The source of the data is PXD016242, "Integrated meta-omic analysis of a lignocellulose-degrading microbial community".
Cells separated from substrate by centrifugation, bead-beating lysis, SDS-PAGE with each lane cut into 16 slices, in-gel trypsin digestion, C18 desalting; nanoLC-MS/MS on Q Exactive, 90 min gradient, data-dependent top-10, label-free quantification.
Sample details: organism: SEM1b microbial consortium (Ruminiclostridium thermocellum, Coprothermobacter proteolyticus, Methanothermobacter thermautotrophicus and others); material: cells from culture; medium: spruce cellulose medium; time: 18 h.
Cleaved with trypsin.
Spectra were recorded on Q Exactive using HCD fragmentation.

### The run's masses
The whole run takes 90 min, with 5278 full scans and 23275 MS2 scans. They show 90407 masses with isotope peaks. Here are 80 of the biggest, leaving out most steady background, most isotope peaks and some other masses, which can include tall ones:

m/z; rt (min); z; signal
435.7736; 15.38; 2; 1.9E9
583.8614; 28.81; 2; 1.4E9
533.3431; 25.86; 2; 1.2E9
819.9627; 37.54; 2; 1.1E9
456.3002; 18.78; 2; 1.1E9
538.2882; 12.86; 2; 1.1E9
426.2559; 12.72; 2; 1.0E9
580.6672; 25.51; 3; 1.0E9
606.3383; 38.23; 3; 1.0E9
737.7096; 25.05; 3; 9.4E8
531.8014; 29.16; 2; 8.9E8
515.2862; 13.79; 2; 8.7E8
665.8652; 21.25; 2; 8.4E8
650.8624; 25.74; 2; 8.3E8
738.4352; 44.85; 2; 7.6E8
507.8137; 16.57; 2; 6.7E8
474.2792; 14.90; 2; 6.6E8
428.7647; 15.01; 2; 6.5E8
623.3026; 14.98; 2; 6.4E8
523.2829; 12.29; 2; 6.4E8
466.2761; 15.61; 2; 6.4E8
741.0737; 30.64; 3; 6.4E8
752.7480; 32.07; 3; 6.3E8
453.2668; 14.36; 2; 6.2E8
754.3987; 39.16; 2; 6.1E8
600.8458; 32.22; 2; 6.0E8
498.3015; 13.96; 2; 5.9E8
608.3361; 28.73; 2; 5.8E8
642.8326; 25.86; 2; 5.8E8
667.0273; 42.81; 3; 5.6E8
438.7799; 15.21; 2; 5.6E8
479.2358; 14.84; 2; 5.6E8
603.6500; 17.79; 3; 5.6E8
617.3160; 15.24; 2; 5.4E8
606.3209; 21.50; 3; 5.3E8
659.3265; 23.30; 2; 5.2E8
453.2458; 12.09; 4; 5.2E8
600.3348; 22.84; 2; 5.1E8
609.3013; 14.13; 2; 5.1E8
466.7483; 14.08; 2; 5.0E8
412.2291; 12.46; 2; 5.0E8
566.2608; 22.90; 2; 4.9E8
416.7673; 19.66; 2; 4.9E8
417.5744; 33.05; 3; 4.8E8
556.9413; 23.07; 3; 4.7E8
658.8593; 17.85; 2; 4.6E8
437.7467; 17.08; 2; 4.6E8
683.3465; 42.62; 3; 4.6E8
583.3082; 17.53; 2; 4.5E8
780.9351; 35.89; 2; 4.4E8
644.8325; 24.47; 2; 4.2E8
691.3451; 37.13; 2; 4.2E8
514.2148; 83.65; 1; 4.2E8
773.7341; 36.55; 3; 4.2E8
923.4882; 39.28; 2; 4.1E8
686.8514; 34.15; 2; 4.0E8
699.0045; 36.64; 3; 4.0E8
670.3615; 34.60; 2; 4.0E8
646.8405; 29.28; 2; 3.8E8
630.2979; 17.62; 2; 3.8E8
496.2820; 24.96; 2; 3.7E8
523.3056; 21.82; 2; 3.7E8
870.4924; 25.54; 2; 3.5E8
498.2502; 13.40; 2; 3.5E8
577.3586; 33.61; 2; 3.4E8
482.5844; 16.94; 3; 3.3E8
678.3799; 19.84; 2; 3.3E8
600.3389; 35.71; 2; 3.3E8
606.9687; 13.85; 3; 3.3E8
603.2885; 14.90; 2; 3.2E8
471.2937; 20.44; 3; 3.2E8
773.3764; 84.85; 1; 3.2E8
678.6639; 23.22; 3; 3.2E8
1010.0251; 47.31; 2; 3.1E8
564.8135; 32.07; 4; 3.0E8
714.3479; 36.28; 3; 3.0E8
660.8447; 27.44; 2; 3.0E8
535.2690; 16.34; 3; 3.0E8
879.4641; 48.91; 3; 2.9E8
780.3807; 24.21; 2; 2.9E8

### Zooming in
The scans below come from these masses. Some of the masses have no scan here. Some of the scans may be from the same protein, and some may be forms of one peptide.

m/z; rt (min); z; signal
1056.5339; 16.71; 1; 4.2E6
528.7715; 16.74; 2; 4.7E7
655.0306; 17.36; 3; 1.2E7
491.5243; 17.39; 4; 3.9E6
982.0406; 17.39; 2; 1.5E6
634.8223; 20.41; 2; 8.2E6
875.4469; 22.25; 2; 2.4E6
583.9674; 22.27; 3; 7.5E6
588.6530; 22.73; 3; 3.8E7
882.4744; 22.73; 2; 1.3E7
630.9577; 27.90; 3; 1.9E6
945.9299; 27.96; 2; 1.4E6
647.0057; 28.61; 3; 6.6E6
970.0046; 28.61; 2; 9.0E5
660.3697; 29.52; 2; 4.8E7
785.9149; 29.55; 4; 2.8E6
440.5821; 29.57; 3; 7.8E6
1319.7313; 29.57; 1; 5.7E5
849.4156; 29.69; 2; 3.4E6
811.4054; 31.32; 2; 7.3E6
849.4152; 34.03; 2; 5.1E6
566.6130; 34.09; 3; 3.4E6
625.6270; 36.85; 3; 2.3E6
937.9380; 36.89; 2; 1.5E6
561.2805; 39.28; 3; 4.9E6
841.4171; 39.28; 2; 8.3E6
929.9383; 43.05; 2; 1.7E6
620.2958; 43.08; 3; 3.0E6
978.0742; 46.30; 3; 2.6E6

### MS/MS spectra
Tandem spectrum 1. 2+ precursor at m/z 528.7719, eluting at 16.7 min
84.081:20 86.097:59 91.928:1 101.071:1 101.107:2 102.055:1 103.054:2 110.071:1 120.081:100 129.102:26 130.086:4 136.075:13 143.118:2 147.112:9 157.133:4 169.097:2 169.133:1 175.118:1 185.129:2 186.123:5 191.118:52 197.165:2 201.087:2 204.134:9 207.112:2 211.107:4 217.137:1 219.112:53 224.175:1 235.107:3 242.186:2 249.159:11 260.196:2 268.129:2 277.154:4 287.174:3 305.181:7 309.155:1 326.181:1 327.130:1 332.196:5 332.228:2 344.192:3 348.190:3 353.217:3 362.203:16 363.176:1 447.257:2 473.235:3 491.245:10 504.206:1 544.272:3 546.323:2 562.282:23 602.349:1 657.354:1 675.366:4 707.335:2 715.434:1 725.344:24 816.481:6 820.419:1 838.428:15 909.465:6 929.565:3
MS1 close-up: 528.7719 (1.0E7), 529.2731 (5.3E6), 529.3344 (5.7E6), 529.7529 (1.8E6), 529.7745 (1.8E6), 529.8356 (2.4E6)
Putative peptide: FALYAEGTGK
Estimated probability: 0.99
Source protein: Beta-lactamase domain protein (Cthe_1485, A3DFI5, Acetivibrio thermocellus)
Marked peaks:
| m/z | ion |
|---|---|
| 147.112 | y1 |
| 204.134 | y2 |
| 305.181 | y3 |
| 362.203 | y4 |
| 491.245 | y5 |
| 562.282 | y6 |
| 725.344 | y7 |
| 363.176 | y7 2+ |
| 838.428 | y8 |
| 909.465 | y9 |
| 219.112 | b2 |
| 332.196 | b3 |
| 129.102 | y1-H2O |
| 130.086 | y1-NH3 |
| 186.123 | y2-H2O |
| 287.174 | y3-H2O |
| 344.192 | y4-H2O |
| 473.235 | y5-H2O |
| 544.272 | y6-H2O |
| 707.335 | y7-H2O |
| 820.419 | y8-H2O |
| 191.118 | a2 |
| 157.133 | int. AL-CO |
| 185.129 | int. AL |
| 201.087 | int. AE |
| 207.112 | int. YA-CO |
| 235.107 | int. YA |
| 249.159 | int. LY-CO |
| 277.154 | int. LY |
| 348.190 | int. ALY |
| 84.081 | Imm-K-NH3 |
| 86.097 | Imm-L/I |
| 101.107 | Imm-K |
| 102.055 | Imm-E |
| 120.081 | Imm-F |
| 136.075 | Imm-Y |

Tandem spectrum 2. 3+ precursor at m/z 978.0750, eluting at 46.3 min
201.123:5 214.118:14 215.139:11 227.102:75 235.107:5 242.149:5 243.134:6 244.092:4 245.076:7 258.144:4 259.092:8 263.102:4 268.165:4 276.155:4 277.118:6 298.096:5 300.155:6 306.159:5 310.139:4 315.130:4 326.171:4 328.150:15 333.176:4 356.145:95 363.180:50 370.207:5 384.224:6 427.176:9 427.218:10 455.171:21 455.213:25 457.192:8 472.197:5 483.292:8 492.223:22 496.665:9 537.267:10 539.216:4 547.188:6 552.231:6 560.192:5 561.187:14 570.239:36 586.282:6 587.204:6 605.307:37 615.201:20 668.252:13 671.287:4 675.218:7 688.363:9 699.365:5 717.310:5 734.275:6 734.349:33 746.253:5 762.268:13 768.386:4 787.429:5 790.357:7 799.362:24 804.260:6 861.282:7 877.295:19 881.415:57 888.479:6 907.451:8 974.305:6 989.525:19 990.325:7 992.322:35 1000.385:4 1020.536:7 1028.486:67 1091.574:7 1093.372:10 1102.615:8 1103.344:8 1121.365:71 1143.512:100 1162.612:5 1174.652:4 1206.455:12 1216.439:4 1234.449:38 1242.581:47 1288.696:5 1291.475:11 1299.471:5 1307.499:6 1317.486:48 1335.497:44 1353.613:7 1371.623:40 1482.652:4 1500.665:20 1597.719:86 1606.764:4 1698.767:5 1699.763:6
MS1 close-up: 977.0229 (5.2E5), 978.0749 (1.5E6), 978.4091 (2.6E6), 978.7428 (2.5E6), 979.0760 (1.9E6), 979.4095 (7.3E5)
Putative peptide: MGEHC[Carbamidomethyl]FDDELTPEEVDFFELEGMR
Estimated probability: 0.99
Source protein: Beta-lactamase domain protein (Cthe_1485, A3DFI5, Acetivibrio thermocellus)
Marked peaks:
| m/z | ion |
|---|---|
| 306.159 | y2 |
| 363.180 | y3 |
| 492.223 | y4 |
| 605.307 | y5 |
| 734.349 | y6 |
| 881.415 | y7 |
| 1028.486 | y8 |
| 1143.512 | y9 |
| 1242.581 | y10 |
| 1371.623 | y11 |
| 1500.665 | y12 |
| 1597.719 | y13 |
| 799.362 | y13 2+ |
| 1698.767 | y14 |
| 455.171 | b4 |
| 615.201 | b5 |
| 762.268 | b6 |
| 877.295 | b7 |
| 992.322 | b8 |
| 496.665 | b8 2+ |
| 1121.365 | b9 |
| 561.187 | b9 2+ |
| 1234.449 | b10 |
| 1335.497 | b11 |
| 668.252 | b11 2+ |
| 1353.613 | y11-H2O |
| 1482.652 | y12-H2O |
| 790.357 | y13-H2O 2+ |
| 974.305 | b8-H2O |
| 1103.344 | b9-H2O |
| 1216.439 | b10-H2O |
| 1317.486 | b11-H2O |
| 427.176 | a4 |
| 587.204 | a5 |
| 734.275 | a6 |
| 1093.372 | a9 |
| 1206.455 | a10 |
| 1307.499 | a11 |
| 215.139 | int. LT |
| 227.102 | int. PE |
| 235.107 | int. FD-CO |
| 243.134 | int. EL |
| 245.076 | int. DE |
| 259.092 | int. EE |
| 263.102 | int. FD |
| 277.118 | int. FE |
| 298.096 | int. HC[Carbamidomethyl] |
| 300.155 | int. LEG |
| 310.139 | int. TPE-H2O |
| 328.150 | int. TPE |
| 356.145 | int. PEE |
| 455.213 | int. PEEV |
| 457.192 | int. TPEE |
| 537.267 | int. FFEL |
| 539.216 | int. DFFE |
| 560.192 | int. HC[Carbamidomethyl]FD |
| 570.239 | int. PEEVD |
| 717.310 | int. PEEVDF |
| 1699.763 | y14 13C |

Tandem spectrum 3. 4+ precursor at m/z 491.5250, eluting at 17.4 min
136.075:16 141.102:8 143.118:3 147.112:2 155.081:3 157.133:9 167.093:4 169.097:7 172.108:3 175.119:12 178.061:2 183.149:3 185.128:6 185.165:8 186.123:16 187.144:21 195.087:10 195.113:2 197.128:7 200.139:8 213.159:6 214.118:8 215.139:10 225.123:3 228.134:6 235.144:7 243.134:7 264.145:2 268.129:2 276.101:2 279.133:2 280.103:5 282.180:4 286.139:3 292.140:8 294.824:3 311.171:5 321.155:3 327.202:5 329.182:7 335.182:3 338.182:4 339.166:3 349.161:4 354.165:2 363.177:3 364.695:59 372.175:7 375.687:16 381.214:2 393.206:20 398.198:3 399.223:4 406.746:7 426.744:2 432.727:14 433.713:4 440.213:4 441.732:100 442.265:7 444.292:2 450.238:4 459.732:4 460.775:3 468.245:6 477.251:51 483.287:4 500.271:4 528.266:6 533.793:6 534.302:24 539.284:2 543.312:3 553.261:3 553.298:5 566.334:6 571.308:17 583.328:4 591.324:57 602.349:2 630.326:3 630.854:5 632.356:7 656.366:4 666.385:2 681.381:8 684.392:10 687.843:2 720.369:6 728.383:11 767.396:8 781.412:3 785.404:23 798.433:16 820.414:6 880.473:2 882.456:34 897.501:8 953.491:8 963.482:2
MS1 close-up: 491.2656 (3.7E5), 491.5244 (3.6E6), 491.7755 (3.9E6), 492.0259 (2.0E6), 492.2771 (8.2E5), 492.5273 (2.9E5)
Putative peptide: AKELEINVIAPGHGPVYR
Estimated probability: 0.99
Source protein: Beta-lactamase domain protein (Cthe_1485, A3DFI5, Acetivibrio thermocellus)
Marked peaks:
| m/z | ion |
|---|---|
| 175.119 | y1 |
| 338.182 | y2 |
| 534.302 | y4 |
| 591.324 | y5 |
| 728.383 | y6 |
| 364.695 | y6 2+ |
| 785.404 | y7 |
| 393.206 | y7 2+ |
| 882.456 | y8 |
| 441.732 | y8 2+ |
| 294.824 | y8 3+ |
| 953.491 | y9 |
| 477.251 | y9 2+ |
| 533.793 | y10 2+ |
| 583.328 | y11 2+ |
| 200.139 | b2 |
| 329.182 | b3 |
| 442.265 | b4 |
| 571.308 | b5 |
| 684.392 | b6 |
| 798.433 | b7 |
| 897.501 | b8 |
| 321.155 | y2-NH3 |
| 311.171 | b3-H2O |
| 553.298 | b5-H2O |
| 666.385 | b6-H2O |
| 781.412 | b7-NH3 |
| 880.473 | b8-NH3 |
| 543.312 | a5 |
| 141.102 | int. AP-CO |
| 155.081 | int. PG |
| 157.133 | int. IA-CO |
| 167.093 | int. GH-CO |
| 169.097 | int. AP |
| 185.128 | int. IA |
| 185.165 | int. VI-CO |
| 186.123 | int. NV-CO |
| 195.087 | int. GH |
| 197.128 | int. PV |
| 213.159 | int. VI |
| 214.118 | int. NV |
| 215.139 | int. EL-CO |
| 225.123 | int. EL-H2O |
| 228.134 | int. IN |
| 243.134 | int. EL |
| 282.180 | int. IAP |
| 292.140 | int. PGH |
| 327.202 | int. INV |
| 349.161 | int. PGHG |
| 354.165 | int. ELE-H2O |
| 363.177 | int. APGH |
| 372.175 | int. ELE |
| 500.271 | int. KELE |
| 136.075 | Imm-Y |

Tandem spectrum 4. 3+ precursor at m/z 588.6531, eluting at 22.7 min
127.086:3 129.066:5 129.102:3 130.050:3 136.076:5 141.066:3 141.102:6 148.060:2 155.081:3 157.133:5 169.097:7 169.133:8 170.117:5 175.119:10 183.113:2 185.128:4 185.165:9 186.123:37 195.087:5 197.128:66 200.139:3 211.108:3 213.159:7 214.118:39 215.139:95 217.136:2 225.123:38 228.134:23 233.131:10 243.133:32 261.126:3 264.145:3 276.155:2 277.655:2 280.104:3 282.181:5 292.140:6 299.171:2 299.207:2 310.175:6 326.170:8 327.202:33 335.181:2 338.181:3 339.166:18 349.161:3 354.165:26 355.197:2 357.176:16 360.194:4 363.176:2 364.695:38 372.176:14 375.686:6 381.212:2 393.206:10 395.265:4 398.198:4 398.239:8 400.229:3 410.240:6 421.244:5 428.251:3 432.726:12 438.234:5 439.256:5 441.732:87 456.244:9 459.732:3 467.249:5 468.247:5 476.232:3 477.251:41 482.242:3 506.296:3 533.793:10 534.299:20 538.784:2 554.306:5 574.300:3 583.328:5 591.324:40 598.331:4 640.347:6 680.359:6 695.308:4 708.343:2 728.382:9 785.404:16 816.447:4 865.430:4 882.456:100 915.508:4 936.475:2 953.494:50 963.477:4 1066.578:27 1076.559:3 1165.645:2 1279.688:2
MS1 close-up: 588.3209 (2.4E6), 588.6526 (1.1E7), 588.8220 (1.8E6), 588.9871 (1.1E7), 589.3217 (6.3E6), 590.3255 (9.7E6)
Compared with scan 3, this peptide measures about 199.13 Da lighter. The peaks in common include scan 3's y7, y7 2+, y8, y8 2+, y9, y9 2+, y10 2+ and y11 2+. Shifted by that mass: scan 3's b4 to 243.133 (b2 here), b5 to 372.176 (b3 here).
Putative peptide: ELEINVIAPGHGPVYR
Estimated probability: 0.99
Source protein: Beta-lactamase domain protein (Cthe_1485, A3DFI5, Acetivibrio thermocellus)
Marked peaks:
| m/z | ion |
|---|---|
| 175.119 | y1 |
| 338.181 | y2 |
| 534.299 | y4 |
| 591.324 | y5 |
| 728.382 | y6 |
| 364.695 | y6 2+ |
| 785.404 | y7 |
| 393.206 | y7 2+ |
| 882.456 | y8 |
| 441.732 | y8 2+ |
| 953.494 | y9 |
| 477.251 | y9 2+ |
| 1066.578 | y10 |
| 533.793 | y10 2+ |
| 1165.645 | y11 |
| 583.328 | y11 2+ |
| 1279.688 | y12 |
| 640.347 | y12 2+ |
| 243.133 | b2 |
| 372.176 | b3 |
| 574.300 | y5-NH3 |
| 865.430 | y8-NH3 |
| 936.475 | y9-NH3 |
| 225.123 | b2-H2O |
| 354.165 | b3-H2O |
| 467.249 | b4-H2O |
| 680.359 | b6-H2O |
| 215.139 | a2 |
| 127.086 | int. PG-CO |
| 141.102 | int. AP-CO |
| 155.081 | int. PG |
| 157.133 | int. IA-CO |
| 169.097 | int. AP |
| 169.133 | int. PV-CO |
| 185.128 | int. IA |
| 185.165 | int. VI-CO |
| 186.123 | int. NV-CO |
| 195.087 | int. GH |
| 197.128 | int. PV |
| 200.139 | int. IN-CO |
| 213.159 | int. VI |
| 214.118 | int. NV |
| 228.134 | int. IN |
| 282.181 | int. IAP |
| 292.140 | int. PGH |
| 327.202 | int. INV |
| 339.166 | int. EIN-H2O |
| 349.161 | int. PGHG |
| 357.176 | int. EIN |
| 363.176 | int. APGH |
| 398.239 | int. NVIA |
| 456.244 | int. EINV |
| 136.076 | Imm-Y |
Likely also present: M[Oxidation]LVNLLAEEK, charge 2, m/z 588.32; its peaks: b2 261.126, y2 276.155, b3 360.194, y4 476.232, y7 816.447, y8 915.508

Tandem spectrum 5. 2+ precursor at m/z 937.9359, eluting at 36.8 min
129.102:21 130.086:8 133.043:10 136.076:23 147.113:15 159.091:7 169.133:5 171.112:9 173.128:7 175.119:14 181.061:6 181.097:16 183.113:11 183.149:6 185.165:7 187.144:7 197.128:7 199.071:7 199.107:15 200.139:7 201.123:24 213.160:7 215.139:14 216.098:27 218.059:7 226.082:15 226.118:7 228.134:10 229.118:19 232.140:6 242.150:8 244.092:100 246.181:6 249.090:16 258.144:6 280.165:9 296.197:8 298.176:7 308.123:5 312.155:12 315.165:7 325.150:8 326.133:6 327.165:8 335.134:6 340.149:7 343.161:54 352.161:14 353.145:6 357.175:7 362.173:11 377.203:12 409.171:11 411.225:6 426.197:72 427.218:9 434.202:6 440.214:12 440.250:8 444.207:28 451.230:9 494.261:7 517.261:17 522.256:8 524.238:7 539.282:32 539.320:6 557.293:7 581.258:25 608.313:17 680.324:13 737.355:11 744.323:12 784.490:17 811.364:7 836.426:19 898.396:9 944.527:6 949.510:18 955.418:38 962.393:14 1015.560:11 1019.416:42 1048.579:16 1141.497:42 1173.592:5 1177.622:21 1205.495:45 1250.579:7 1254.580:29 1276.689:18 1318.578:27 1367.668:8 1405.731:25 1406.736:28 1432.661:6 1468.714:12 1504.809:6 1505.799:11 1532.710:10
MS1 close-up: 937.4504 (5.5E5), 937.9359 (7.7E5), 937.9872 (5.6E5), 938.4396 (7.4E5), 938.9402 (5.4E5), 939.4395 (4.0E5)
Putative peptide: NEVTILWGSMYGM[Oxidation]TEK
Estimated probability: 0.99
Source protein: Beta-lactamase domain protein (Cthe_1485, A3DFI5, Acetivibrio thermocellus)
Marked peaks:
| m/z | ion |
|---|---|
| 147.113 | y1 |
| 377.203 | y3 |
| 524.238 | y4 |
| 581.258 | y5 |
| 744.323 | y6 |
| 962.393 | y8 |
| 1019.416 | y9 |
| 1205.495 | y10 |
| 1318.578 | y11 |
| 1532.710 | y13 |
| 244.092 | b2 |
| 343.161 | b3 |
| 444.207 | b4 |
| 557.293 | b5 |
| 129.102 | y1-H2O |
| 130.086 | y1-NH3 |
| 258.144 | y2-H2O |
| 517.261 | y5-CH4SO |
| 680.324 | y6-CH4SO |
| 811.364 | y7-CH4SO |
| 898.396 | y8-CH4SO |
| 955.418 | y9-CH4SO |
| 1141.497 | y10-CH4SO |
| 1254.580 | y11-CH4SO |
| 1367.668 | y12-CH4SO |
| 1468.714 | y13-CH4SO |
| 226.082 | b2-H2O |
| 325.150 | b3-H2O |
| 326.133 | b3-NH3 |
| 426.197 | b4-H2O |
| 539.282 | b5-H2O |
| 216.098 | a2 |
| 315.165 | a3 |
| 173.128 | int. VT-CO |
| 183.113 | int. VT-H2O |
| 187.144 | int. TI-CO |
| 197.128 | int. TI-H2O |
| 201.123 | int. VT |
| 215.139 | int. TI |
| 229.118 | int. EV |
| 249.090 | int. M[Oxidation]T |
| 136.076 | Imm-Y |
| 159.091 | Imm-W |

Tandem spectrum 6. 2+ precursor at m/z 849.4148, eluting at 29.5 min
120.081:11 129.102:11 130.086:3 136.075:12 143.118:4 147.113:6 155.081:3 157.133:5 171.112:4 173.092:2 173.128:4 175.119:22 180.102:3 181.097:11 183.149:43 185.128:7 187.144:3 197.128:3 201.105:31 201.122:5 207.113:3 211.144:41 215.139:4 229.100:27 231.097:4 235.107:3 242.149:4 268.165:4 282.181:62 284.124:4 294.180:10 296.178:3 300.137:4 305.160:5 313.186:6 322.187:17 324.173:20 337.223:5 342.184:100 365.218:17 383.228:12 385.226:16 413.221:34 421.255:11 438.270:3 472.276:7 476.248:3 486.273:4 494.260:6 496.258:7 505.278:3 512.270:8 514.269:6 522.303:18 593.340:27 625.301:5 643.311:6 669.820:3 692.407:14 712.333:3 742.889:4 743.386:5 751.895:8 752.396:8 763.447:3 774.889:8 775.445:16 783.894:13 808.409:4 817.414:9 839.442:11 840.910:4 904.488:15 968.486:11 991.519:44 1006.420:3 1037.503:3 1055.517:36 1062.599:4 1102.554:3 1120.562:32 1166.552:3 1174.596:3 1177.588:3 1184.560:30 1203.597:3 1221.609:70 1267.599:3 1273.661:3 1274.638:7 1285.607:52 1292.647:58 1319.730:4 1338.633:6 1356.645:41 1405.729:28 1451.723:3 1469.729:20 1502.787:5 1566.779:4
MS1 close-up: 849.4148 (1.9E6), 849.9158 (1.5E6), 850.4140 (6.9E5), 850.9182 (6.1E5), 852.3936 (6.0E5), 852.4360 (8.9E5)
Putative peptide: MPLATESEM[Oxidation]VATVFR
Estimated probability: 0.99
Source protein: Beta-lactamase domain protein (Cthe_1485, A3DFI5, Acetivibrio thermocellus)
Marked peaks:
| m/z | ion |
|---|---|
| 175.119 | y1 |
| 322.187 | y2 |
| 421.255 | y3 |
| 522.303 | y4 |
| 593.340 | y5 |
| 692.407 | y6 |
| 839.442 | y7 |
| 968.486 | y8 |
| 1055.517 | y9 |
| 1184.560 | y10 |
| 1285.607 | y11 |
| 1356.645 | y12 |
| 1469.729 | y13 |
| 1566.779 | y14 |
| 783.894 | y14 2+ |
| 229.100 | b2 |
| 342.184 | b3 |
| 413.221 | b4 |
| 514.269 | b5 |
| 643.311 | b6 |
| 1006.420 | b9 |
| 305.160 | y2-NH3 |
| 505.278 | y4-NH3 |
| 775.445 | y7-CH4SO |
| 904.488 | y8-CH4SO |
| 991.519 | y9-CH4SO |
| 1037.503 | y9-H2O |
| 1120.562 | y10-CH4SO |
| 1166.552 | y10-H2O |
| 1221.609 | y11-CH4SO |
| 1267.599 | y11-H2O |
| 1292.647 | y12-CH4SO |
| 1338.633 | y12-H2O |
| 669.820 | y12-H2O 2+ |
| 1405.729 | y13-CH4SO |
| 1451.723 | y13-H2O |
| 1502.787 | y14-CH4SO |
| 751.895 | y14-CH4SO 2+ |
| 774.889 | y14-H2O 2+ |
| 324.173 | b3-H2O |
| 496.258 | b5-H2O |
| 625.301 | b6-H2O |
| 712.333 | b7-H2O |
| 201.105 | a2 |
| 385.226 | a4 |
| 486.273 | a5 |
| 817.414 | p-CH4SO 2+ |
| 143.118 | int. VA-CO |
| 155.081 | int. AT-H2O |
| 157.133 | int. LA-CO |
| 171.112 | int. VA |
| 173.092 | int. AT |
| 173.128 | int. TV-CO |
| 183.149 | int. PL-CO |
| 185.128 | int. LA |
| 201.122 | int. TV |
| 211.144 | int. PL |
| 231.097 | int. TE |
| 282.181 | int. PLA |
| 383.228 | int. PLAT |
| 512.270 | int. PLATE |
| 120.081 | Imm-F |
| 752.396 | y14-CH4SO 2+ 13C |
Likely also present: AGLAIVSQSESLAPLDK, charge 2, m/z 849.97; its peaks: y1 147.113, b3 242.149, b4 313.186, y4 472.276, y11 1174.596, y12 1273.661

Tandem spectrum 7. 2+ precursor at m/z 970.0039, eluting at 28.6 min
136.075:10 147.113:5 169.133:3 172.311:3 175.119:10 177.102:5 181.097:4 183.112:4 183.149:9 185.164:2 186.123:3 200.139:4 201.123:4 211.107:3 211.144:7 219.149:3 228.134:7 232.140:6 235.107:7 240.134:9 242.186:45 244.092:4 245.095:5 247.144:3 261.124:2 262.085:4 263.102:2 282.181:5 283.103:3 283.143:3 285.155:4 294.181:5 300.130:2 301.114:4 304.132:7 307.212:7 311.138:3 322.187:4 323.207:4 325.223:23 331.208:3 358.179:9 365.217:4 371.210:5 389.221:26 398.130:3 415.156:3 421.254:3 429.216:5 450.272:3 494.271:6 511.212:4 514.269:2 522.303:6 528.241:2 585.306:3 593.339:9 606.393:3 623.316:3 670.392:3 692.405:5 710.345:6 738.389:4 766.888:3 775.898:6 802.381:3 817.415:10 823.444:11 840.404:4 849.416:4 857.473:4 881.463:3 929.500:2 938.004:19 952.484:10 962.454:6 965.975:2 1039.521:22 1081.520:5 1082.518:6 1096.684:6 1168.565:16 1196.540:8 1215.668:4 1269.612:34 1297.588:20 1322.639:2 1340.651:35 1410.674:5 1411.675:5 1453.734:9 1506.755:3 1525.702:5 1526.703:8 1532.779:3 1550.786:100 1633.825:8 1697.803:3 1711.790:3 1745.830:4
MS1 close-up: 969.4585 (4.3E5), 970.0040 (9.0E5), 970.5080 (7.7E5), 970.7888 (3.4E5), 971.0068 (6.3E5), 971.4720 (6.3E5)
Compared with scan 6, this peptide measures about 241.18 Da heavier. Shared peaks include that scan's y1, y2, y3, y4, y5 and y6.
Putative peptide: LKM[Oxidation]PLATESEMVATVFR
Estimated probability: 0.99
Source protein: Beta-lactamase domain protein (Cthe_1485, A3DFI5, Acetivibrio thermocellus)
Marked peaks:
| m/z | ion |
|---|---|
| 175.119 | y1 |
| 322.187 | y2 |
| 421.254 | y3 |
| 522.303 | y4 |
| 593.339 | y5 |
| 692.405 | y6 |
| 823.444 | y7 |
| 952.484 | y8 |
| 1039.521 | y9 |
| 1168.565 | y10 |
| 1269.612 | y11 |
| 1340.651 | y12 |
| 1453.734 | y13 |
| 1550.786 | y14 |
| 775.898 | y14 2+ |
| 849.416 | y15 2+ |
| 242.186 | b2 |
| 389.221 | b3 |
| 670.392 | b6 |
| 1322.639 | y12-H2O |
| 1532.779 | y14-H2O |
| 766.888 | y14-H2O 2+ |
| 1633.825 | y15-CH4SO |
| 817.415 | y15-CH4SO 2+ |
| 840.404 | y15-H2O 2+ |
| 325.223 | b3-CH4SO |
| 371.210 | b3-H2O |
| 606.393 | b6-CH4SO |
| 938.004 | p-CH4SO 2+ |
| 183.112 | int. TV-H2O |
| 183.149 | int. PL-CO |
| 201.123 | int. TV |
| 211.144 | int. PL |
| 219.149 | int. VF-CO |
| 245.095 | int. M[Oxidation]P |
| 247.144 | int. VF |
| 282.181 | int. PLA |
| 358.179 | int. M[Oxidation]PL |
| 429.216 | int. M[Oxidation]PLA |

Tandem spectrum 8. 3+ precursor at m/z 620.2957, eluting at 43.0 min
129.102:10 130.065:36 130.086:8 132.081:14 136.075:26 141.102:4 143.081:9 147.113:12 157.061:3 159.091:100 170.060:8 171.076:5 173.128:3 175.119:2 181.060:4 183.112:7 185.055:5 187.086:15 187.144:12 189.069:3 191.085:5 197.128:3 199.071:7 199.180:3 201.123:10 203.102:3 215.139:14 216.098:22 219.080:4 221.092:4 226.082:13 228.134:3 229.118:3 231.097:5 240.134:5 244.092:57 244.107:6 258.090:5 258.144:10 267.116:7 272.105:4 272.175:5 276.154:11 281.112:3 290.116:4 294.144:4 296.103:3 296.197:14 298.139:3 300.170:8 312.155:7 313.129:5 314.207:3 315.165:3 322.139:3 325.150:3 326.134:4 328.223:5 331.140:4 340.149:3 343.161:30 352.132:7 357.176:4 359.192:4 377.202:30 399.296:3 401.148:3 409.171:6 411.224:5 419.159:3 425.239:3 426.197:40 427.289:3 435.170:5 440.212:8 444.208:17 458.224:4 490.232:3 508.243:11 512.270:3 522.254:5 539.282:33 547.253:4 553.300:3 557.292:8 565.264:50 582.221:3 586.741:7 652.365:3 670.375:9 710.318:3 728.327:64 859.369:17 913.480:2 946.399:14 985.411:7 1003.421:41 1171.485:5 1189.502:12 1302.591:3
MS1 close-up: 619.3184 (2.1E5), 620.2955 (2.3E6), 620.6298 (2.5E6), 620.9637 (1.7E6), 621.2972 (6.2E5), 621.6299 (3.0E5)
Relative to scan 5, this peptide measures about 15.99 Da lighter. Recurring here: that scan's b2, b3, b4, b5, y1 and y3. Shifted by that mass: that scan's y4 to 508.243, y5 to 565.264, y6 to 728.327, y8 to 946.399, y9 to 1003.421.
Putative peptide: NEVTILWGSMYGMTEK
Estimated probability: 0.99
Source protein: Beta-lactamase domain protein (Cthe_1485, A3DFI5, Acetivibrio thermocellus)
Marked peaks:
| m/z | ion |
|---|---|
| 147.113 | y1 |
| 276.154 | y2 |
| 377.202 | y3 |
| 508.243 | y4 |
| 565.264 | y5 |
| 728.327 | y6 |
| 859.369 | y7 |
| 946.399 | y8 |
| 1003.421 | y9 |
| 1189.502 | y10 |
| 1302.591 | y11 |
| 244.092 | b2 |
| 343.161 | b3 |
| 444.208 | b4 |
| 557.292 | b5 |
| 670.375 | b6 |
| 913.480 | b8 |
| 129.102 | y1-H2O |
| 130.086 | y1-NH3 |
| 258.144 | y2-H2O |
| 359.192 | y3-H2O |
| 490.232 | y4-H2O |
| 547.253 | y5-H2O |
| 710.318 | y6-H2O |
| 985.411 | y9-H2O |
| 1171.485 | y10-H2O |
| 586.741 | y10-NH3 2+ |
| 226.082 | b2-H2O |
| 325.150 | b3-H2O |
| 326.134 | b3-NH3 |
| 426.197 | b4-H2O |
| 539.282 | b5-H2O |
| 652.365 | b6-H2O |
| 216.098 | a2 |
| 315.165 | a3 |
| 173.128 | int. VT-CO |
| 183.112 | int. VT-H2O |
| 187.144 | int. TI-CO |
| 189.069 | int. GM |
| 191.085 | int. SM-CO |
| 197.128 | int. TI-H2O |
| 201.123 | int. VT |
| 203.102 | int. TE-CO |
| 215.139 | int. TI |
| 219.080 | int. SM |
| 221.092 | int. YG |
| 229.118 | int. EV |
| 231.097 | int. TE |
| 244.107 | int. WG |
| 272.105 | int. GMT-H2O |
| 272.175 | int. LW-CO |
| 290.116 | int. GMT |
| 296.197 | int. VTI-H2O |
| 300.170 | int. LW |
| 313.129 | int. WGS-H2O |
| 314.207 | int. VTI |
| 328.223 | int. TIL |
| 331.140 | int. WGS |
| 352.132 | int. MYG |
| 419.159 | int. GMTE |
| 427.289 | int. VTIL |
| 136.075 | Imm-Y |
| 159.091 | Imm-W |

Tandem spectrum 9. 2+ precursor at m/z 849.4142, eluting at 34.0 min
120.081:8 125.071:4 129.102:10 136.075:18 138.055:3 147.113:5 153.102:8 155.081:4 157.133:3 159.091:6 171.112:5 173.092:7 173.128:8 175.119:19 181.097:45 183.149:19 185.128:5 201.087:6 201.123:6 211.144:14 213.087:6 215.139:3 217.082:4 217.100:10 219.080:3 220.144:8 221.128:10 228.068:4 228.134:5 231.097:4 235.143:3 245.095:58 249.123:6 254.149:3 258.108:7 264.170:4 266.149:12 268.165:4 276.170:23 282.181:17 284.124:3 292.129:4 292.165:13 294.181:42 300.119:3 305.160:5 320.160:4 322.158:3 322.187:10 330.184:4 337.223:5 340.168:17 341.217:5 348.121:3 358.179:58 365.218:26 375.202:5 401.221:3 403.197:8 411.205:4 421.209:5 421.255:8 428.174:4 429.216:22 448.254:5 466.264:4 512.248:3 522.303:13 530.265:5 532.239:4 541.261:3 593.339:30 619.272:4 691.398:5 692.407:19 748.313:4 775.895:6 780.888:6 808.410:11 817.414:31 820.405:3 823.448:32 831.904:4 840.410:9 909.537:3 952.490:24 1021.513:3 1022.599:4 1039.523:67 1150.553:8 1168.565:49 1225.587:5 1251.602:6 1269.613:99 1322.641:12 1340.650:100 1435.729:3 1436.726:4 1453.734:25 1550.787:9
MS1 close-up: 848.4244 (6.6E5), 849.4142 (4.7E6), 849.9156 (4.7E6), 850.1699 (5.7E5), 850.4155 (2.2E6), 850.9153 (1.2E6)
Same precursor as scan 6, but 4 min later. A modification may sit on another residue here, which would move the fragments between the two sites. Recurring here: that scan's y1, y2, y3, y4, y5 and y6.
Putative peptide: M[Oxidation]PLATESEMVATVFR
Estimated probability: 0.99
Source protein: Beta-lactamase domain protein (Cthe_1485, A3DFI5, Acetivibrio thermocellus)
Marked peaks:
| m/z | ion |
|---|---|
| 175.119 | y1 |
| 322.187 | y2 |
| 421.255 | y3 |
| 522.303 | y4 |
| 593.339 | y5 |
| 692.407 | y6 |
| 823.448 | y7 |
| 952.490 | y8 |
| 1039.523 | y9 |
| 1168.565 | y10 |
| 1269.613 | y11 |
| 1340.650 | y12 |
| 1453.734 | y13 |
| 1550.787 | y14 |
| 775.895 | y14 2+ |
| 245.095 | b2 |
| 358.179 | b3 |
| 429.216 | b4 |
| 530.265 | b5 |
| 305.160 | y2-NH3 |
| 1021.513 | y9-H2O |
| 1150.553 | y10-H2O |
| 1251.602 | y11-H2O |
| 1322.641 | y12-H2O |
| 1435.729 | y13-H2O |
| 181.097 | b2-CH4SO |
| 294.181 | b3-CH4SO |
| 340.168 | b3-H2O |
| 365.218 | b4-CH4SO |
| 411.205 | b4-H2O |
| 466.264 | b5-CH4SO |
| 512.248 | b5-H2O |
| 217.100 | a2 |
| 330.184 | a3 |
| 401.221 | a4 |
| 817.414 | p-CH4SO 2+ |
| 840.410 | p-H2O 2+ |
| 155.081 | int. AT-H2O |
| 157.133 | int. LA-CO |
| 171.112 | int. VA |
| 173.092 | int. AT |
| 173.128 | int. TV-CO |
| 183.149 | int. PL-CO |
| 185.128 | int. LA |
| 201.123 | int. TV |
| 211.144 | int. PL |
| 213.087 | int. TE-H2O |
| 217.082 | int. ES |
| 231.097 | int. TE |
| 282.181 | int. PLA |
| 348.121 | int. SEM |
| 403.197 | int. MVAT |
| 120.081 | Imm-F |
| 1436.726 | y13-H2O 13C |

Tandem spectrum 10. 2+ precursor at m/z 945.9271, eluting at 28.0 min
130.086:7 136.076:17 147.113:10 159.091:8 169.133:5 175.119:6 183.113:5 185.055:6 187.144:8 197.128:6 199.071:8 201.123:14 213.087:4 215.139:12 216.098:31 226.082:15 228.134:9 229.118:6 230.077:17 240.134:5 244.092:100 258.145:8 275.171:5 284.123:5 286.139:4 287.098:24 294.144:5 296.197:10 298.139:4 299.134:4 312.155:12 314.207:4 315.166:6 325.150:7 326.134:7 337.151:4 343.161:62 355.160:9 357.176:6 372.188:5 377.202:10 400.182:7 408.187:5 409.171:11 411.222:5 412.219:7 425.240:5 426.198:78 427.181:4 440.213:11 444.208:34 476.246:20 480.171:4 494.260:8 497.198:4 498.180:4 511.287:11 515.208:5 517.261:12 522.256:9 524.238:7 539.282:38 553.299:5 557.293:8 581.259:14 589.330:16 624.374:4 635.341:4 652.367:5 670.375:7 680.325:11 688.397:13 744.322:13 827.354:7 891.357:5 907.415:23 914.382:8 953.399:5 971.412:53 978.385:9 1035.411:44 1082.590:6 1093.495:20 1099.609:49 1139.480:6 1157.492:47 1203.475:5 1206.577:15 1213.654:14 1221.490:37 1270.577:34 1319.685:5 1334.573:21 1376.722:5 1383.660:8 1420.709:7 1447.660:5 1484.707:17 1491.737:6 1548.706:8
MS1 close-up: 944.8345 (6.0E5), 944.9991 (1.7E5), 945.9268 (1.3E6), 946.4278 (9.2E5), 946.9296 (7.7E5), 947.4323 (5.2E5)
Compared with scan 5, the neutral mass is about 15.98 Da heavier. The peaks in common include scan 5's b3, b4, b5, y1, y3, y4, y5 and y6. Shifted by that mass: that scan's y8 to 978.385, y9 to 1035.411, y10 to 1221.490, y11 to 1334.573, y13 to 1548.706.
Putative peptide: NEVTILWGSM[Oxidation]YGM[Oxidation]TEK
Estimated probability: 0.90
Source protein: Beta-lactamase domain protein (Cthe_1485, A3DFI5, Acetivibrio thermocellus)
Marked peaks:
| m/z | ion |
|---|---|
| 147.113 | y1 |
| 377.202 | y3 |
| 524.238 | y4 |
| 581.259 | y5 |
| 744.322 | y6 |
| 891.357 | y7 |
| 978.385 | y8 |
| 1035.411 | y9 |
| 1221.490 | y10 |
| 1334.573 | y11 |
| 1447.660 | y12 |
| 1548.706 | y13 |
| 244.092 | b2 |
| 343.161 | b3 |
| 444.208 | b4 |
| 557.293 | b5 |
| 670.375 | b6 |
| 130.086 | y1-NH3 |
| 258.145 | y2-H2O |
| 517.261 | y5-CH4SO |
| 680.325 | y6-CH4SO |
| 827.354 | y7-CH4SO |
| 971.412 | y9-CH4SO |
| 1157.492 | y10-CH4SO |
| 1203.475 | y10-H2O |
| 1270.577 | y11-CH4SO |
| 1383.660 | y12-CH4SO |
| 1484.707 | y13-CH4SO |
| 226.082 | b2-H2O |
| 325.150 | b3-H2O |
| 326.134 | b3-NH3 |
| 426.198 | b4-H2O |
| 427.181 | b4-NH3 |
| 539.282 | b5-H2O |
| 652.367 | b6-H2O |
| 216.098 | a2 |
| 315.166 | a3 |
| 183.113 | int. VT-H2O |
| 187.144 | int. TI-CO |
| 197.128 | int. TI-H2O |
| 201.123 | int. VT |
| 215.139 | int. TI |
| 229.118 | int. EV |
| 296.197 | int. VTI-H2O |
| 314.207 | int. VTI |
| 136.076 | Imm-Y |
| 159.091 | Imm-W |
Likely also present: DNGLDYNPSNIVISNGAK, charge 2, m/z 945.96; its peaks: b2 230.077, y3 275.171, b3 287.098, b4 400.182, y5 476.246, b5 515.208, y6 589.330, y7 688.397, y11 1099.609, y12 1213.654, y13 1376.722, y14 1491.737

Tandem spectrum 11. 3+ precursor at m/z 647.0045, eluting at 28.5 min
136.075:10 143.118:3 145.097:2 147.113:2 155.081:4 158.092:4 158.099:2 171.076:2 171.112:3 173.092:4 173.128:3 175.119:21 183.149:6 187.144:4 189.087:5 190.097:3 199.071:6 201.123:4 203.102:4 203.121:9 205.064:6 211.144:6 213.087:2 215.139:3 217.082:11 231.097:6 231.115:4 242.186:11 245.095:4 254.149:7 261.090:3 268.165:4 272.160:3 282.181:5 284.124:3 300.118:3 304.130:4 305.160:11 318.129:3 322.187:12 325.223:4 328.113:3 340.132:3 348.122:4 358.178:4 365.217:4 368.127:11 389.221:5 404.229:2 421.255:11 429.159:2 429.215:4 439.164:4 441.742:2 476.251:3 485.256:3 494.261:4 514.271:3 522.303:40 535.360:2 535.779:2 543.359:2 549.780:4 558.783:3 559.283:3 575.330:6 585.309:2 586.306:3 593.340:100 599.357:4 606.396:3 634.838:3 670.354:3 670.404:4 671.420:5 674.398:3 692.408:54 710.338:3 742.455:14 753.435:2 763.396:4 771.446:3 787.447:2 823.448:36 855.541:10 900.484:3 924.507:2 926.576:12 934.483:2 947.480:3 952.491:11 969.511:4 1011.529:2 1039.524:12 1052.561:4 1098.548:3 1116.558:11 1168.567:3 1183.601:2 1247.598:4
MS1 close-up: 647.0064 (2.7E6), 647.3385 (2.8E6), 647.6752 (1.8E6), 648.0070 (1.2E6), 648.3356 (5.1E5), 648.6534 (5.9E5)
The same neutral mass as scan 7, at another charge and at about the same time. The peaks in common include that scan's y3, y4, y5, y6, y7, y8, y9 and y10.
Putative peptide: LKM[Oxidation]PLATESEMVATVFR
Estimated probability: 0.99
Source protein: Beta-lactamase domain protein (Cthe_1485, A3DFI5, Acetivibrio thermocellus)
Marked peaks:
| m/z | ion |
|---|---|
| 175.119 | y1 |
| 322.187 | y2 |
| 421.255 | y3 |
| 522.303 | y4 |
| 593.340 | y5 |
| 692.408 | y6 |
| 823.448 | y7 |
| 952.491 | y8 |
| 1039.524 | y9 |
| 1168.567 | y10 |
| 242.186 | b2 |
| 389.221 | b3 |
| 599.357 | b5 |
| 771.446 | b7 |
| 900.484 | b8 |
| 494.261 | b9 2+ |
| 1116.558 | b10 |
| 558.783 | b10 2+ |
| 1247.598 | b11 |
| 158.092 | y1-NH3 |
| 305.160 | y2-NH3 |
| 404.229 | y3-NH3 |
| 575.330 | y5-H2O |
| 674.398 | y6-H2O |
| 934.483 | y8-H2O |
| 325.223 | b3-CH4SO |
| 535.360 | b5-CH4SO |
| 606.396 | b6-CH4SO |
| 753.435 | b7-H2O |
| 441.742 | b8-H2O 2+ |
| 969.511 | b9-H2O |
| 485.256 | b9-H2O 2+ |
| 1052.561 | b10-CH4SO |
| 1098.548 | b10-H2O |
| 549.780 | b10-H2O 2+ |
| 1183.601 | b11-CH4SO |
| 143.118 | int. VA-CO |
| 145.097 | int. AT-CO |
| 155.081 | int. AT-H2O |
| 171.112 | int. VA |
| 173.092 | int. AT |
| 173.128 | int. TV-CO |
| 183.149 | int. PL-CO |
| 189.087 | int. ES-CO |
| 199.071 | int. ES-H2O |
| 201.123 | int. TV |
| 203.102 | int. TE-CO |
| 203.121 | int. MV-CO |
| 211.144 | int. PL |
| 213.087 | int. TE-H2O |
| 217.082 | int. ES |
| 231.097 | int. TE |
| 231.115 | int. MV |
| 245.095 | int. M[Oxidation]P |
| 254.149 | int. VAT-H2O |
| 261.090 | int. EM |
| 272.160 | int. VAT |
| 282.181 | int. PLA |
| 300.118 | int. TES-H2O |
| 318.129 | int. TES |
| 348.122 | int. SEM |
| 358.178 | int. M[Oxidation]PL |
| 429.215 | int. M[Oxidation]PLA |
| 559.283 | b10 2+ 13C |

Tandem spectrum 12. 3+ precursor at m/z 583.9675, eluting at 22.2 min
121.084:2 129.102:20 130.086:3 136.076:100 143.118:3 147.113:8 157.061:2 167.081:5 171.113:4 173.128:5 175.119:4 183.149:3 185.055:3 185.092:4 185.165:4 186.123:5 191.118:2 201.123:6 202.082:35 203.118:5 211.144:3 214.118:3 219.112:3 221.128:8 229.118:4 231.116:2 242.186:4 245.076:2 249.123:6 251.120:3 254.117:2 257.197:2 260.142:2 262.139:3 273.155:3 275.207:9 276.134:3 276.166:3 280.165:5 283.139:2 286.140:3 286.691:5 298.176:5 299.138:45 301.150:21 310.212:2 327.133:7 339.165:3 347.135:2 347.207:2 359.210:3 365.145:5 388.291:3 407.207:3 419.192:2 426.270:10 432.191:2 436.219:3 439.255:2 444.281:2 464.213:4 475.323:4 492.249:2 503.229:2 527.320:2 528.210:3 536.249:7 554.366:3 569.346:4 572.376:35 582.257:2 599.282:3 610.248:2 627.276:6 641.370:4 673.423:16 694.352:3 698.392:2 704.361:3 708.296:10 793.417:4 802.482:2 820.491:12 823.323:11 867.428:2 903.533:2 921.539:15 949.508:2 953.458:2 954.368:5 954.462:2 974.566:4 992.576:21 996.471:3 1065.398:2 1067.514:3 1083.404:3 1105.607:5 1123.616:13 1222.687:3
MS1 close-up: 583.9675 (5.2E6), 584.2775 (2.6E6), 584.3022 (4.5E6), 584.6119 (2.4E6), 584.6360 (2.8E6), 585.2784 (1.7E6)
Putative peptide: YYSNVMATFTPSLKK
Estimated probability: 0.99
Source protein: Beta-lactamase domain protein (Cthe_1485, A3DFI5, Acetivibrio thermocellus)
Marked peaks:
| m/z | ion |
|---|---|
| 147.113 | y1 |
| 275.207 | y2 |
| 388.291 | y3 |
| 475.323 | y4 |
| 572.376 | y5 |
| 286.691 | y5 2+ |
| 673.423 | y6 |
| 820.491 | y7 |
| 921.539 | y8 |
| 992.576 | y9 |
| 1123.616 | y10 |
| 1222.687 | y11 |
| 327.133 | b2 |
| 528.210 | b4 |
| 627.276 | b5 |
| 129.102 | y1-H2O |
| 130.086 | y1-NH3 |
| 257.197 | y2-H2O |
| 554.366 | y5-H2O |
| 802.482 | y7-H2O |
| 903.533 | y8-H2O |
| 974.566 | y9-H2O |
| 1105.607 | y10-H2O |
| 610.248 | b5-NH3 |
| 299.138 | a2 |
| 599.282 | a5 |
| 167.081 | int. PS-H2O |
| 173.128 | int. SL-CO |
| 185.092 | int. PS |
| 186.123 | int. NV-CO |
| 201.123 | int. SL |
| 202.082 | int. SN |
| 214.118 | int. NV |
| 221.128 | int. TF-CO |
| 231.116 | int. VM |
| 242.186 | int. LK |
| 249.123 | int. TF |
| 280.165 | int. PSL-H2O |
| 283.139 | int. SNV-H2O |
| 286.140 | int. TPS |
| 298.176 | int. PSL |
| 301.150 | int. SNV |
| 347.135 | int. YSN-H2O |
| 365.145 | int. YSN |
| 426.270 | int. PSLK |
| 432.191 | int. SNVM |
| 464.213 | int. YSNV |
| 136.076 | Imm-Y |
Likely also present: MKVPLVEMDGDEMTR, charge 3, m/z 584.28; its peaks: y1 175.119, b2 260.142, y2 276.166, b3 359.210, y3 407.207, y4 536.249, b5 569.346, y6 708.296, y7 823.323, y8 954.368, y9 1083.404

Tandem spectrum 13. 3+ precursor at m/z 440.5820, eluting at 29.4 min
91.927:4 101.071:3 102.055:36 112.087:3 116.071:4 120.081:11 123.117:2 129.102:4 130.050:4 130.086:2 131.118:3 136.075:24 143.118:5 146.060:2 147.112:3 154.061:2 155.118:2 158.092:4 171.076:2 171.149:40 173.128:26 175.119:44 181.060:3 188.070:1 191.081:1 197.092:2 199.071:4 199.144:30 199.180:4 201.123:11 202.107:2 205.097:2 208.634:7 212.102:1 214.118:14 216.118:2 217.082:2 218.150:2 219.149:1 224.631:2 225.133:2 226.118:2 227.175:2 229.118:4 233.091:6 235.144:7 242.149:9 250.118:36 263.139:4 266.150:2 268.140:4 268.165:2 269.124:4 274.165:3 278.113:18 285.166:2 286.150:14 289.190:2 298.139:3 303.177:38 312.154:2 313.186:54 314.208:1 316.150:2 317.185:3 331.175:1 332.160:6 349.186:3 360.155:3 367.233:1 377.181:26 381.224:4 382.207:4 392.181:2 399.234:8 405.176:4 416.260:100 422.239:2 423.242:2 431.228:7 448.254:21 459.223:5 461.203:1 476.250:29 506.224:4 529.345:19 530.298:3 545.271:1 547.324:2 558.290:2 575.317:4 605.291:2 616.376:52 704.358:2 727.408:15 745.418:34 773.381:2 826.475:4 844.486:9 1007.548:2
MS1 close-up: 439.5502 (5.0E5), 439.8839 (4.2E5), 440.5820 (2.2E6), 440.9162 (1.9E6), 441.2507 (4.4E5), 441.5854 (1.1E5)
Putative peptide: VVNYVESILQR
Estimated probability: 0.99
Source protein: Beta-lactamase domain protein (Cthe_1485, A3DFI5, Acetivibrio thermocellus)
Marked peaks:
| m/z | ion |
|---|---|
| 175.119 | y1 |
| 303.177 | y2 |
| 416.260 | y3 |
| 208.634 | y3 2+ |
| 529.345 | y4 |
| 616.376 | y5 |
| 745.418 | y6 |
| 844.486 | y7 |
| 1007.548 | y8 |
| 199.144 | b2 |
| 313.186 | b3 |
| 476.250 | b4 |
| 575.317 | b5 |
| 704.358 | b6 |
| 158.092 | y1-NH3 |
| 285.166 | y2-H2O |
| 286.150 | y2-NH3 |
| 399.234 | y3-NH3 |
| 727.408 | y6-H2O |
| 826.475 | y7-H2O |
| 459.223 | b4-NH3 |
| 558.290 | b5-NH3 |
| 773.381 | b7-H2O |
| 171.149 | a2 |
| 448.254 | a4 |
| 547.324 | a5 |
| 173.128 | int. SI-CO |
| 199.071 | int. ES-H2O |
| 199.180 | int. IL-CO |
| 201.123 | int. SI |
| 214.118 | int. VN |
| 217.082 | int. ES |
| 227.175 | int. IL |
| 229.118 | int. VE |
| 235.144 | int. YV-CO |
| 242.149 | int. LQ |
| 250.118 | int. NY-CO |
| 263.139 | int. YV |
| 278.113 | int. NY |
| 298.139 | int. VES-H2O |
| 314.208 | int. SIL |
| 316.150 | int. VES |
| 377.181 | int. VNY |
| 392.181 | int. YVE |
| 506.224 | int. NYVE |
| 101.071 | Imm-Q |
| 102.055 | Imm-E |
| 112.087 | Imm-R-NH3 |
| 136.075 | Imm-Y |

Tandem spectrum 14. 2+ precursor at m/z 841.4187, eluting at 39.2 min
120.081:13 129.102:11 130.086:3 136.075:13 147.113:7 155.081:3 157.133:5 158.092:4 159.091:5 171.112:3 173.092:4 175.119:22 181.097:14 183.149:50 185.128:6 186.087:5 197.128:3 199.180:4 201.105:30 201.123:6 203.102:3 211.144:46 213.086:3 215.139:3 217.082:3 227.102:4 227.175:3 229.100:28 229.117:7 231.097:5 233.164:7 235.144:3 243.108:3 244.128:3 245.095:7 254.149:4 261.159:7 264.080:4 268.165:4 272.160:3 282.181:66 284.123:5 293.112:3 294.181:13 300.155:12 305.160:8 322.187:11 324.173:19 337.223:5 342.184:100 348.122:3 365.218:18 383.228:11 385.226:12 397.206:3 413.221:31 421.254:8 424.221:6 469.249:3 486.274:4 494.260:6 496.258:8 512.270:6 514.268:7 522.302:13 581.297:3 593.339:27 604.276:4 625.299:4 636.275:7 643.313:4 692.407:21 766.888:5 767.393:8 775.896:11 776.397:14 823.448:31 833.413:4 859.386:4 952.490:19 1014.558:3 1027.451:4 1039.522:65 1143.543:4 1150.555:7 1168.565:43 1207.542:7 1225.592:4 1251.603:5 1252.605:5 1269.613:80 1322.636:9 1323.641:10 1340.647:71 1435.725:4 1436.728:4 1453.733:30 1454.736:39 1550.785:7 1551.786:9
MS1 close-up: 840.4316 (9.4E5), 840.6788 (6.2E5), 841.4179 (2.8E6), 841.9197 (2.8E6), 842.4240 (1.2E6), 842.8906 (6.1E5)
Against scan 9, the neutral mass is about 15.99 Da lighter. Recurring here: that scan's y8, y9, y10, y11, y12, y13, y14 and y14 2+. Shifted by that mass: scan 9's b2 to 229.100, b3 to 342.184, b4 to 413.221, b5 to 514.268.
Putative peptide: MPLATESEMVATVFR
Estimated probability: 0.99
Source protein: Beta-lactamase domain protein (Cthe_1485, A3DFI5, Acetivibrio thermocellus)
Marked peaks:
| m/z | ion |
|---|---|
| 175.119 | y1 |
| 322.187 | y2 |
| 421.254 | y3 |
| 522.302 | y4 |
| 593.339 | y5 |
| 692.407 | y6 |
| 823.448 | y7 |
| 952.490 | y8 |
| 1039.522 | y9 |
| 1168.565 | y10 |
| 1269.613 | y11 |
| 1340.647 | y12 |
| 1453.733 | y13 |
| 1550.785 | y14 |
| 775.896 | y14 2+ |
| 229.100 | b2 |
| 342.184 | b3 |
| 413.221 | b4 |
| 514.268 | b5 |
| 643.313 | b6 |
| 859.386 | b8 |
| 158.092 | y1-NH3 |
| 305.160 | y2-NH3 |
| 1150.555 | y10-H2O |
| 1251.603 | y11-H2O |
| 1322.636 | y12-H2O |
| 1435.725 | y13-H2O |
| 766.888 | y14-H2O 2+ |
| 324.173 | b3-H2O |
| 496.258 | b5-H2O |
| 625.299 | b6-H2O |
| 201.105 | a2 |
| 385.226 | a4 |
| 486.274 | a5 |
| 155.081 | int. AT-H2O |
| 157.133 | int. LA-CO |
| 171.112 | int. VA |
| 173.092 | int. AT |
| 183.149 | int. PL-CO |
| 185.128 | int. LA |
| 201.123 | int. TV |
| 203.102 | int. TE-CO |
| 211.144 | int. PL |
| 213.086 | int. TE-H2O |
| 217.082 | int. ES |
| 231.097 | int. TE |
| 254.149 | int. VAT-H2O |
| 272.160 | int. VAT |
| 282.181 | int. PLA |
| 348.122 | int. SEM |
| 383.228 | int. PLAT |
| 512.270 | int. PLATE |
| 120.081 | Imm-F |
| 767.393 | y14-H2O 2+ 13C |
| 776.397 | y14 2+ 13C |
| 1252.605 | y11-H2O 13C |
| 1323.641 | y12-H2O 13C |
| 1436.728 | y13-H2O 13C |
| 1454.736 | y13 13C |
| 1551.786 | y14 13C |

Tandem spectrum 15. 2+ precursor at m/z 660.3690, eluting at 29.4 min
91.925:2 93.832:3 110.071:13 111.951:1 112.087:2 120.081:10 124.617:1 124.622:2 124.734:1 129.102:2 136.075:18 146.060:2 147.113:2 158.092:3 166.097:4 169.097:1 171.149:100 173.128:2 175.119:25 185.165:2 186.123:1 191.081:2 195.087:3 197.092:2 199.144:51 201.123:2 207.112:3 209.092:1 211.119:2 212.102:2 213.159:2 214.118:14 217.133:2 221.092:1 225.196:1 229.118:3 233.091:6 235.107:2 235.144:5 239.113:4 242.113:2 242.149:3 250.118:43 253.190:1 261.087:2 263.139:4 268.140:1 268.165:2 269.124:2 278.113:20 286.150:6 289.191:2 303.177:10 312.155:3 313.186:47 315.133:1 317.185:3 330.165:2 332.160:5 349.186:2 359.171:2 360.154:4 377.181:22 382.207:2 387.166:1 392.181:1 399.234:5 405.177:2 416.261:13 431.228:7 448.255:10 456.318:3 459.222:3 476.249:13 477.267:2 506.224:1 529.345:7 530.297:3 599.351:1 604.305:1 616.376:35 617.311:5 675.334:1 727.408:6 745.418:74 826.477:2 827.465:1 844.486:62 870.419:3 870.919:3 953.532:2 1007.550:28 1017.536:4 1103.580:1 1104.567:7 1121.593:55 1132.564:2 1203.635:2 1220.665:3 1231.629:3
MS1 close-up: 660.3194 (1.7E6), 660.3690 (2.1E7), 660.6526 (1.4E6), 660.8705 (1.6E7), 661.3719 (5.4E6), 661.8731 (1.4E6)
Same neutral mass as scan 13, at another charge and at about the same time. Recurring here: scan 13's y1, y2, y3, y4, y5, y6, y7 and y8.
Putative peptide: VVNYVESILQR
Estimated probability: 0.99
Source protein: Beta-lactamase domain protein (Cthe_1485, A3DFI5, Acetivibrio thermocellus)
Marked peaks:
| m/z | ion |
|---|---|
| 175.119 | y1 |
| 303.177 | y2 |
| 416.261 | y3 |
| 529.345 | y4 |
| 616.376 | y5 |
| 745.418 | y6 |
| 844.486 | y7 |
| 1007.550 | y8 |
| 1121.593 | y9 |
| 1220.665 | y10 |
| 199.144 | b2 |
| 313.186 | b3 |
| 476.249 | b4 |
| 158.092 | y1-NH3 |
| 286.150 | y2-NH3 |
| 399.234 | y3-NH3 |
| 599.351 | y5-NH3 |
| 727.408 | y6-H2O |
| 826.477 | y7-H2O |
| 827.465 | y7-NH3 |
| 1103.580 | y9-H2O |
| 1104.567 | y9-NH3 |
| 1203.635 | y10-NH3 |
| 459.222 | b4-NH3 |
| 171.149 | a2 |
| 448.255 | a4 |
| 173.128 | int. SI-CO |
| 186.123 | int. VN-CO |
| 201.123 | int. SI |
| 214.118 | int. VN |
| 229.118 | int. VE |
| 235.144 | int. YV-CO |
| 242.149 | int. LQ |
| 250.118 | int. NY-CO |
| 263.139 | int. YV |
| 278.113 | int. NY |
| 312.155 | int. ESI-H2O |
| 330.165 | int. ESI |
| 377.181 | int. VNY |
| 392.181 | int. YVE |
| 506.224 | int. NYVE |
| 112.087 | Imm-R-NH3 |
| 136.075 | Imm-Y |

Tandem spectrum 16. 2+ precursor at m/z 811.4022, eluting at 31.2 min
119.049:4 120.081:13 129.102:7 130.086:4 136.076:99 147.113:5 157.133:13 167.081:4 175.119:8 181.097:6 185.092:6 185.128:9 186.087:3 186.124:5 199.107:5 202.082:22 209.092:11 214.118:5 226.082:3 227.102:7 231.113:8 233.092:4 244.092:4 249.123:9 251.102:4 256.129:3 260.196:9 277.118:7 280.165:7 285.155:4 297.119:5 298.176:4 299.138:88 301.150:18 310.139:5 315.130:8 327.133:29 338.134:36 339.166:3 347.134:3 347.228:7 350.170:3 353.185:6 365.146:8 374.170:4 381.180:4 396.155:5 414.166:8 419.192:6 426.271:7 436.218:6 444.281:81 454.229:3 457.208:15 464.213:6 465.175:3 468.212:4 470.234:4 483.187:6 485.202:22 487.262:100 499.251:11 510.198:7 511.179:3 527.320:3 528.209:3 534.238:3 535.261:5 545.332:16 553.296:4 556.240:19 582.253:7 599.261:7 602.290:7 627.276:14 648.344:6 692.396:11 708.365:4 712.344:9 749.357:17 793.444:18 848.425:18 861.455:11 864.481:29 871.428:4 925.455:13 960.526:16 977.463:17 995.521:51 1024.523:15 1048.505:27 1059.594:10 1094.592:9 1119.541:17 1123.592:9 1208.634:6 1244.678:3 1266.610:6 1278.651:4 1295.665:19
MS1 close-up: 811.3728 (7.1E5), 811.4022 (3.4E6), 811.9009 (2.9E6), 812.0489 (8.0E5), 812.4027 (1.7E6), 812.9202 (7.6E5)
Compared with scan 12, the neutral mass is about 128.09 Da lighter. The peaks in common include that scan's b2, b4, b5 and y1. Shifted by that mass: that scan's y3 to 260.196 (y2 here), y4 to 347.228 (y3 here), y5 to 444.281 (y4 here), y6 to 545.332 (y5 here), y7 to 692.396 (y6 here).
Putative peptide: YYSNVMATFTPSLK
Estimated probability: 0.99
Source protein: Beta-lactamase domain protein (Cthe_1485, A3DFI5, Acetivibrio thermocellus)
Marked peaks:
| m/z | ion |
|---|---|
| 147.113 | y1 |
| 260.196 | y2 |
| 347.228 | y3 |
| 444.281 | y4 |
| 545.332 | y5 |
| 692.396 | y6 |
| 793.444 | y7 |
| 864.481 | y8 |
| 995.521 | y9 |
| 1094.592 | y10 |
| 1208.634 | y11 |
| 1295.665 | y12 |
| 327.133 | b2 |
| 414.166 | b3 |
| 528.209 | b4 |
| 627.276 | b5 |
| 129.102 | y1-H2O |
| 130.086 | y1-NH3 |
| 426.271 | y4-H2O |
| 527.320 | y5-H2O |
| 396.155 | b3-H2O |
| 510.198 | b4-H2O |
| 511.179 | b4-NH3 |
| 299.138 | a2 |
| 167.081 | int. PS-H2O |
| 181.097 | int. TP-H2O |
| 185.092 | int. PS |
| 186.124 | int. NV-CO |
| 199.107 | int. TP |
| 202.082 | int. SN |
| 214.118 | int. NV |
| 231.113 | int. TF-H2O |
| 233.092 | int. YS-H2O |
| 249.123 | int. TF |
| 251.102 | int. YS |
| 280.165 | int. PSL-H2O |
| 298.176 | int. PSL |
| 301.150 | int. SNV |
| 347.134 | int. YSN-H2O |
| 350.170 | int. TFT |
| 365.146 | int. YSN |
| 464.213 | int. YSNV |
| 120.081 | Imm-F |
| 136.076 | Imm-Y |
Likely also present: EPEFAAEVFDPASGR, charge 2, m/z 811.38; its peaks: y1 175.119, b2 227.102, y5 487.262, y6 602.290, y7 749.357, y8 848.425, y9 977.463, y10 1048.505, y11 1119.541, y12 1266.610

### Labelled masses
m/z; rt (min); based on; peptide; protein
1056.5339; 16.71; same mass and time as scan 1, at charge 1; FALYAEGTGK; Beta-lactamase domain protein (A3DFI5)
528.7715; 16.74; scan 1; FALYAEGTGK; Beta-lactamase domain protein (A3DFI5)
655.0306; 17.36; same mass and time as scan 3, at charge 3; AKELEINVIAPGHGPVYR; Beta-lactamase domain protein (A3DFI5)
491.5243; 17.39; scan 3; AKELEINVIAPGHGPVYR; Beta-lactamase domain protein (A3DFI5)
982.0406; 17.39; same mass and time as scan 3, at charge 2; AKELEINVIAPGHGPVYR; Beta-lactamase domain protein (A3DFI5)
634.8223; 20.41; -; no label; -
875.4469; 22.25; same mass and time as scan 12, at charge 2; YYSNVMATFTPSLKK; Beta-lactamase domain protein (A3DFI5)
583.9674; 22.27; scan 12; YYSNVMATFTPSLKK; Beta-lactamase domain protein (A3DFI5)
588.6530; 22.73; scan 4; ELEINVIAPGHGPVYR; Beta-lactamase domain protein (A3DFI5)
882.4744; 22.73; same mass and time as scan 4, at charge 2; ELEINVIAPGHGPVYR; Beta-lactamase domain protein (A3DFI5)
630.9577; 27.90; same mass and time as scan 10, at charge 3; NEVTILWGSM[Oxidation]YGM[Oxidation]TEK; Beta-lactamase domain protein (A3DFI5)
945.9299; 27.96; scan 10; NEVTILWGSM[Oxidation]YGM[Oxidation]TEK; Beta-lactamase domain protein (A3DFI5)
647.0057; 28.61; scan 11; LKM[Oxidation]PLATESEMVATVFR; Beta-lactamase domain protein (A3DFI5)
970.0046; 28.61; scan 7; LKM[Oxidation]PLATESEMVATVFR; Beta-lactamase domain protein (A3DFI5)
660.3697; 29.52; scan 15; VVNYVESILQR; Beta-lactamase domain protein (A3DFI5)
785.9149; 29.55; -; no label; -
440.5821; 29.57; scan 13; VVNYVESILQR; Beta-lactamase domain protein (A3DFI5)
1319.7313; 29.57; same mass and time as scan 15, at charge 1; VVNYVESILQR; Beta-lactamase domain protein (A3DFI5)
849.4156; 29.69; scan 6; MPLATESEM[Oxidation]VATVFR; Beta-lactamase domain protein (A3DFI5)
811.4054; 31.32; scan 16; YYSNVMATFTPSLK; Beta-lactamase domain protein (A3DFI5)
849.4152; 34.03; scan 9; M[Oxidation]PLATESEMVATVFR; Beta-lactamase domain protein (A3DFI5)
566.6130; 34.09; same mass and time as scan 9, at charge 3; M[Oxidation]PLATESEMVATVFR; Beta-lactamase domain protein (A3DFI5)
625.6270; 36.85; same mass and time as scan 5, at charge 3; NEVTILWGSMYGM[Oxidation]TEK; Beta-lactamase domain protein (A3DFI5)
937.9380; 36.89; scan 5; NEVTILWGSMYGM[Oxidation]TEK; Beta-lactamase domain protein (A3DFI5)
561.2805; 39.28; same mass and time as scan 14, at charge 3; MPLATESEMVATVFR; Beta-lactamase domain protein (A3DFI5)
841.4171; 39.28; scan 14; MPLATESEMVATVFR; Beta-lactamase domain protein (A3DFI5)
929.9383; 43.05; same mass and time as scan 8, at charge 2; NEVTILWGSMYGMTEK; Beta-lactamase domain protein (A3DFI5)
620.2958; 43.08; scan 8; NEVTILWGSMYGMTEK; Beta-lactamase domain protein (A3DFI5)
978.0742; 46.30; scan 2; MGEHC[Carbamidomethyl]FDDELTPEEVDFFELEGMR; Beta-lactamase domain protein (A3DFI5)

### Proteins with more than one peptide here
- Scans 1, 2, 3, 4, 5, 6, 7, 8, 9, 10, 11, 12, 13, 14, 15 and 16: 10 peptides of Beta-lactamase domain protein (Cthe_1485, A3DFI5, Acetivibrio thermocellus). These scans cover residues 184-222, 227-244, 257-293 and 301-317 of its 417 residues.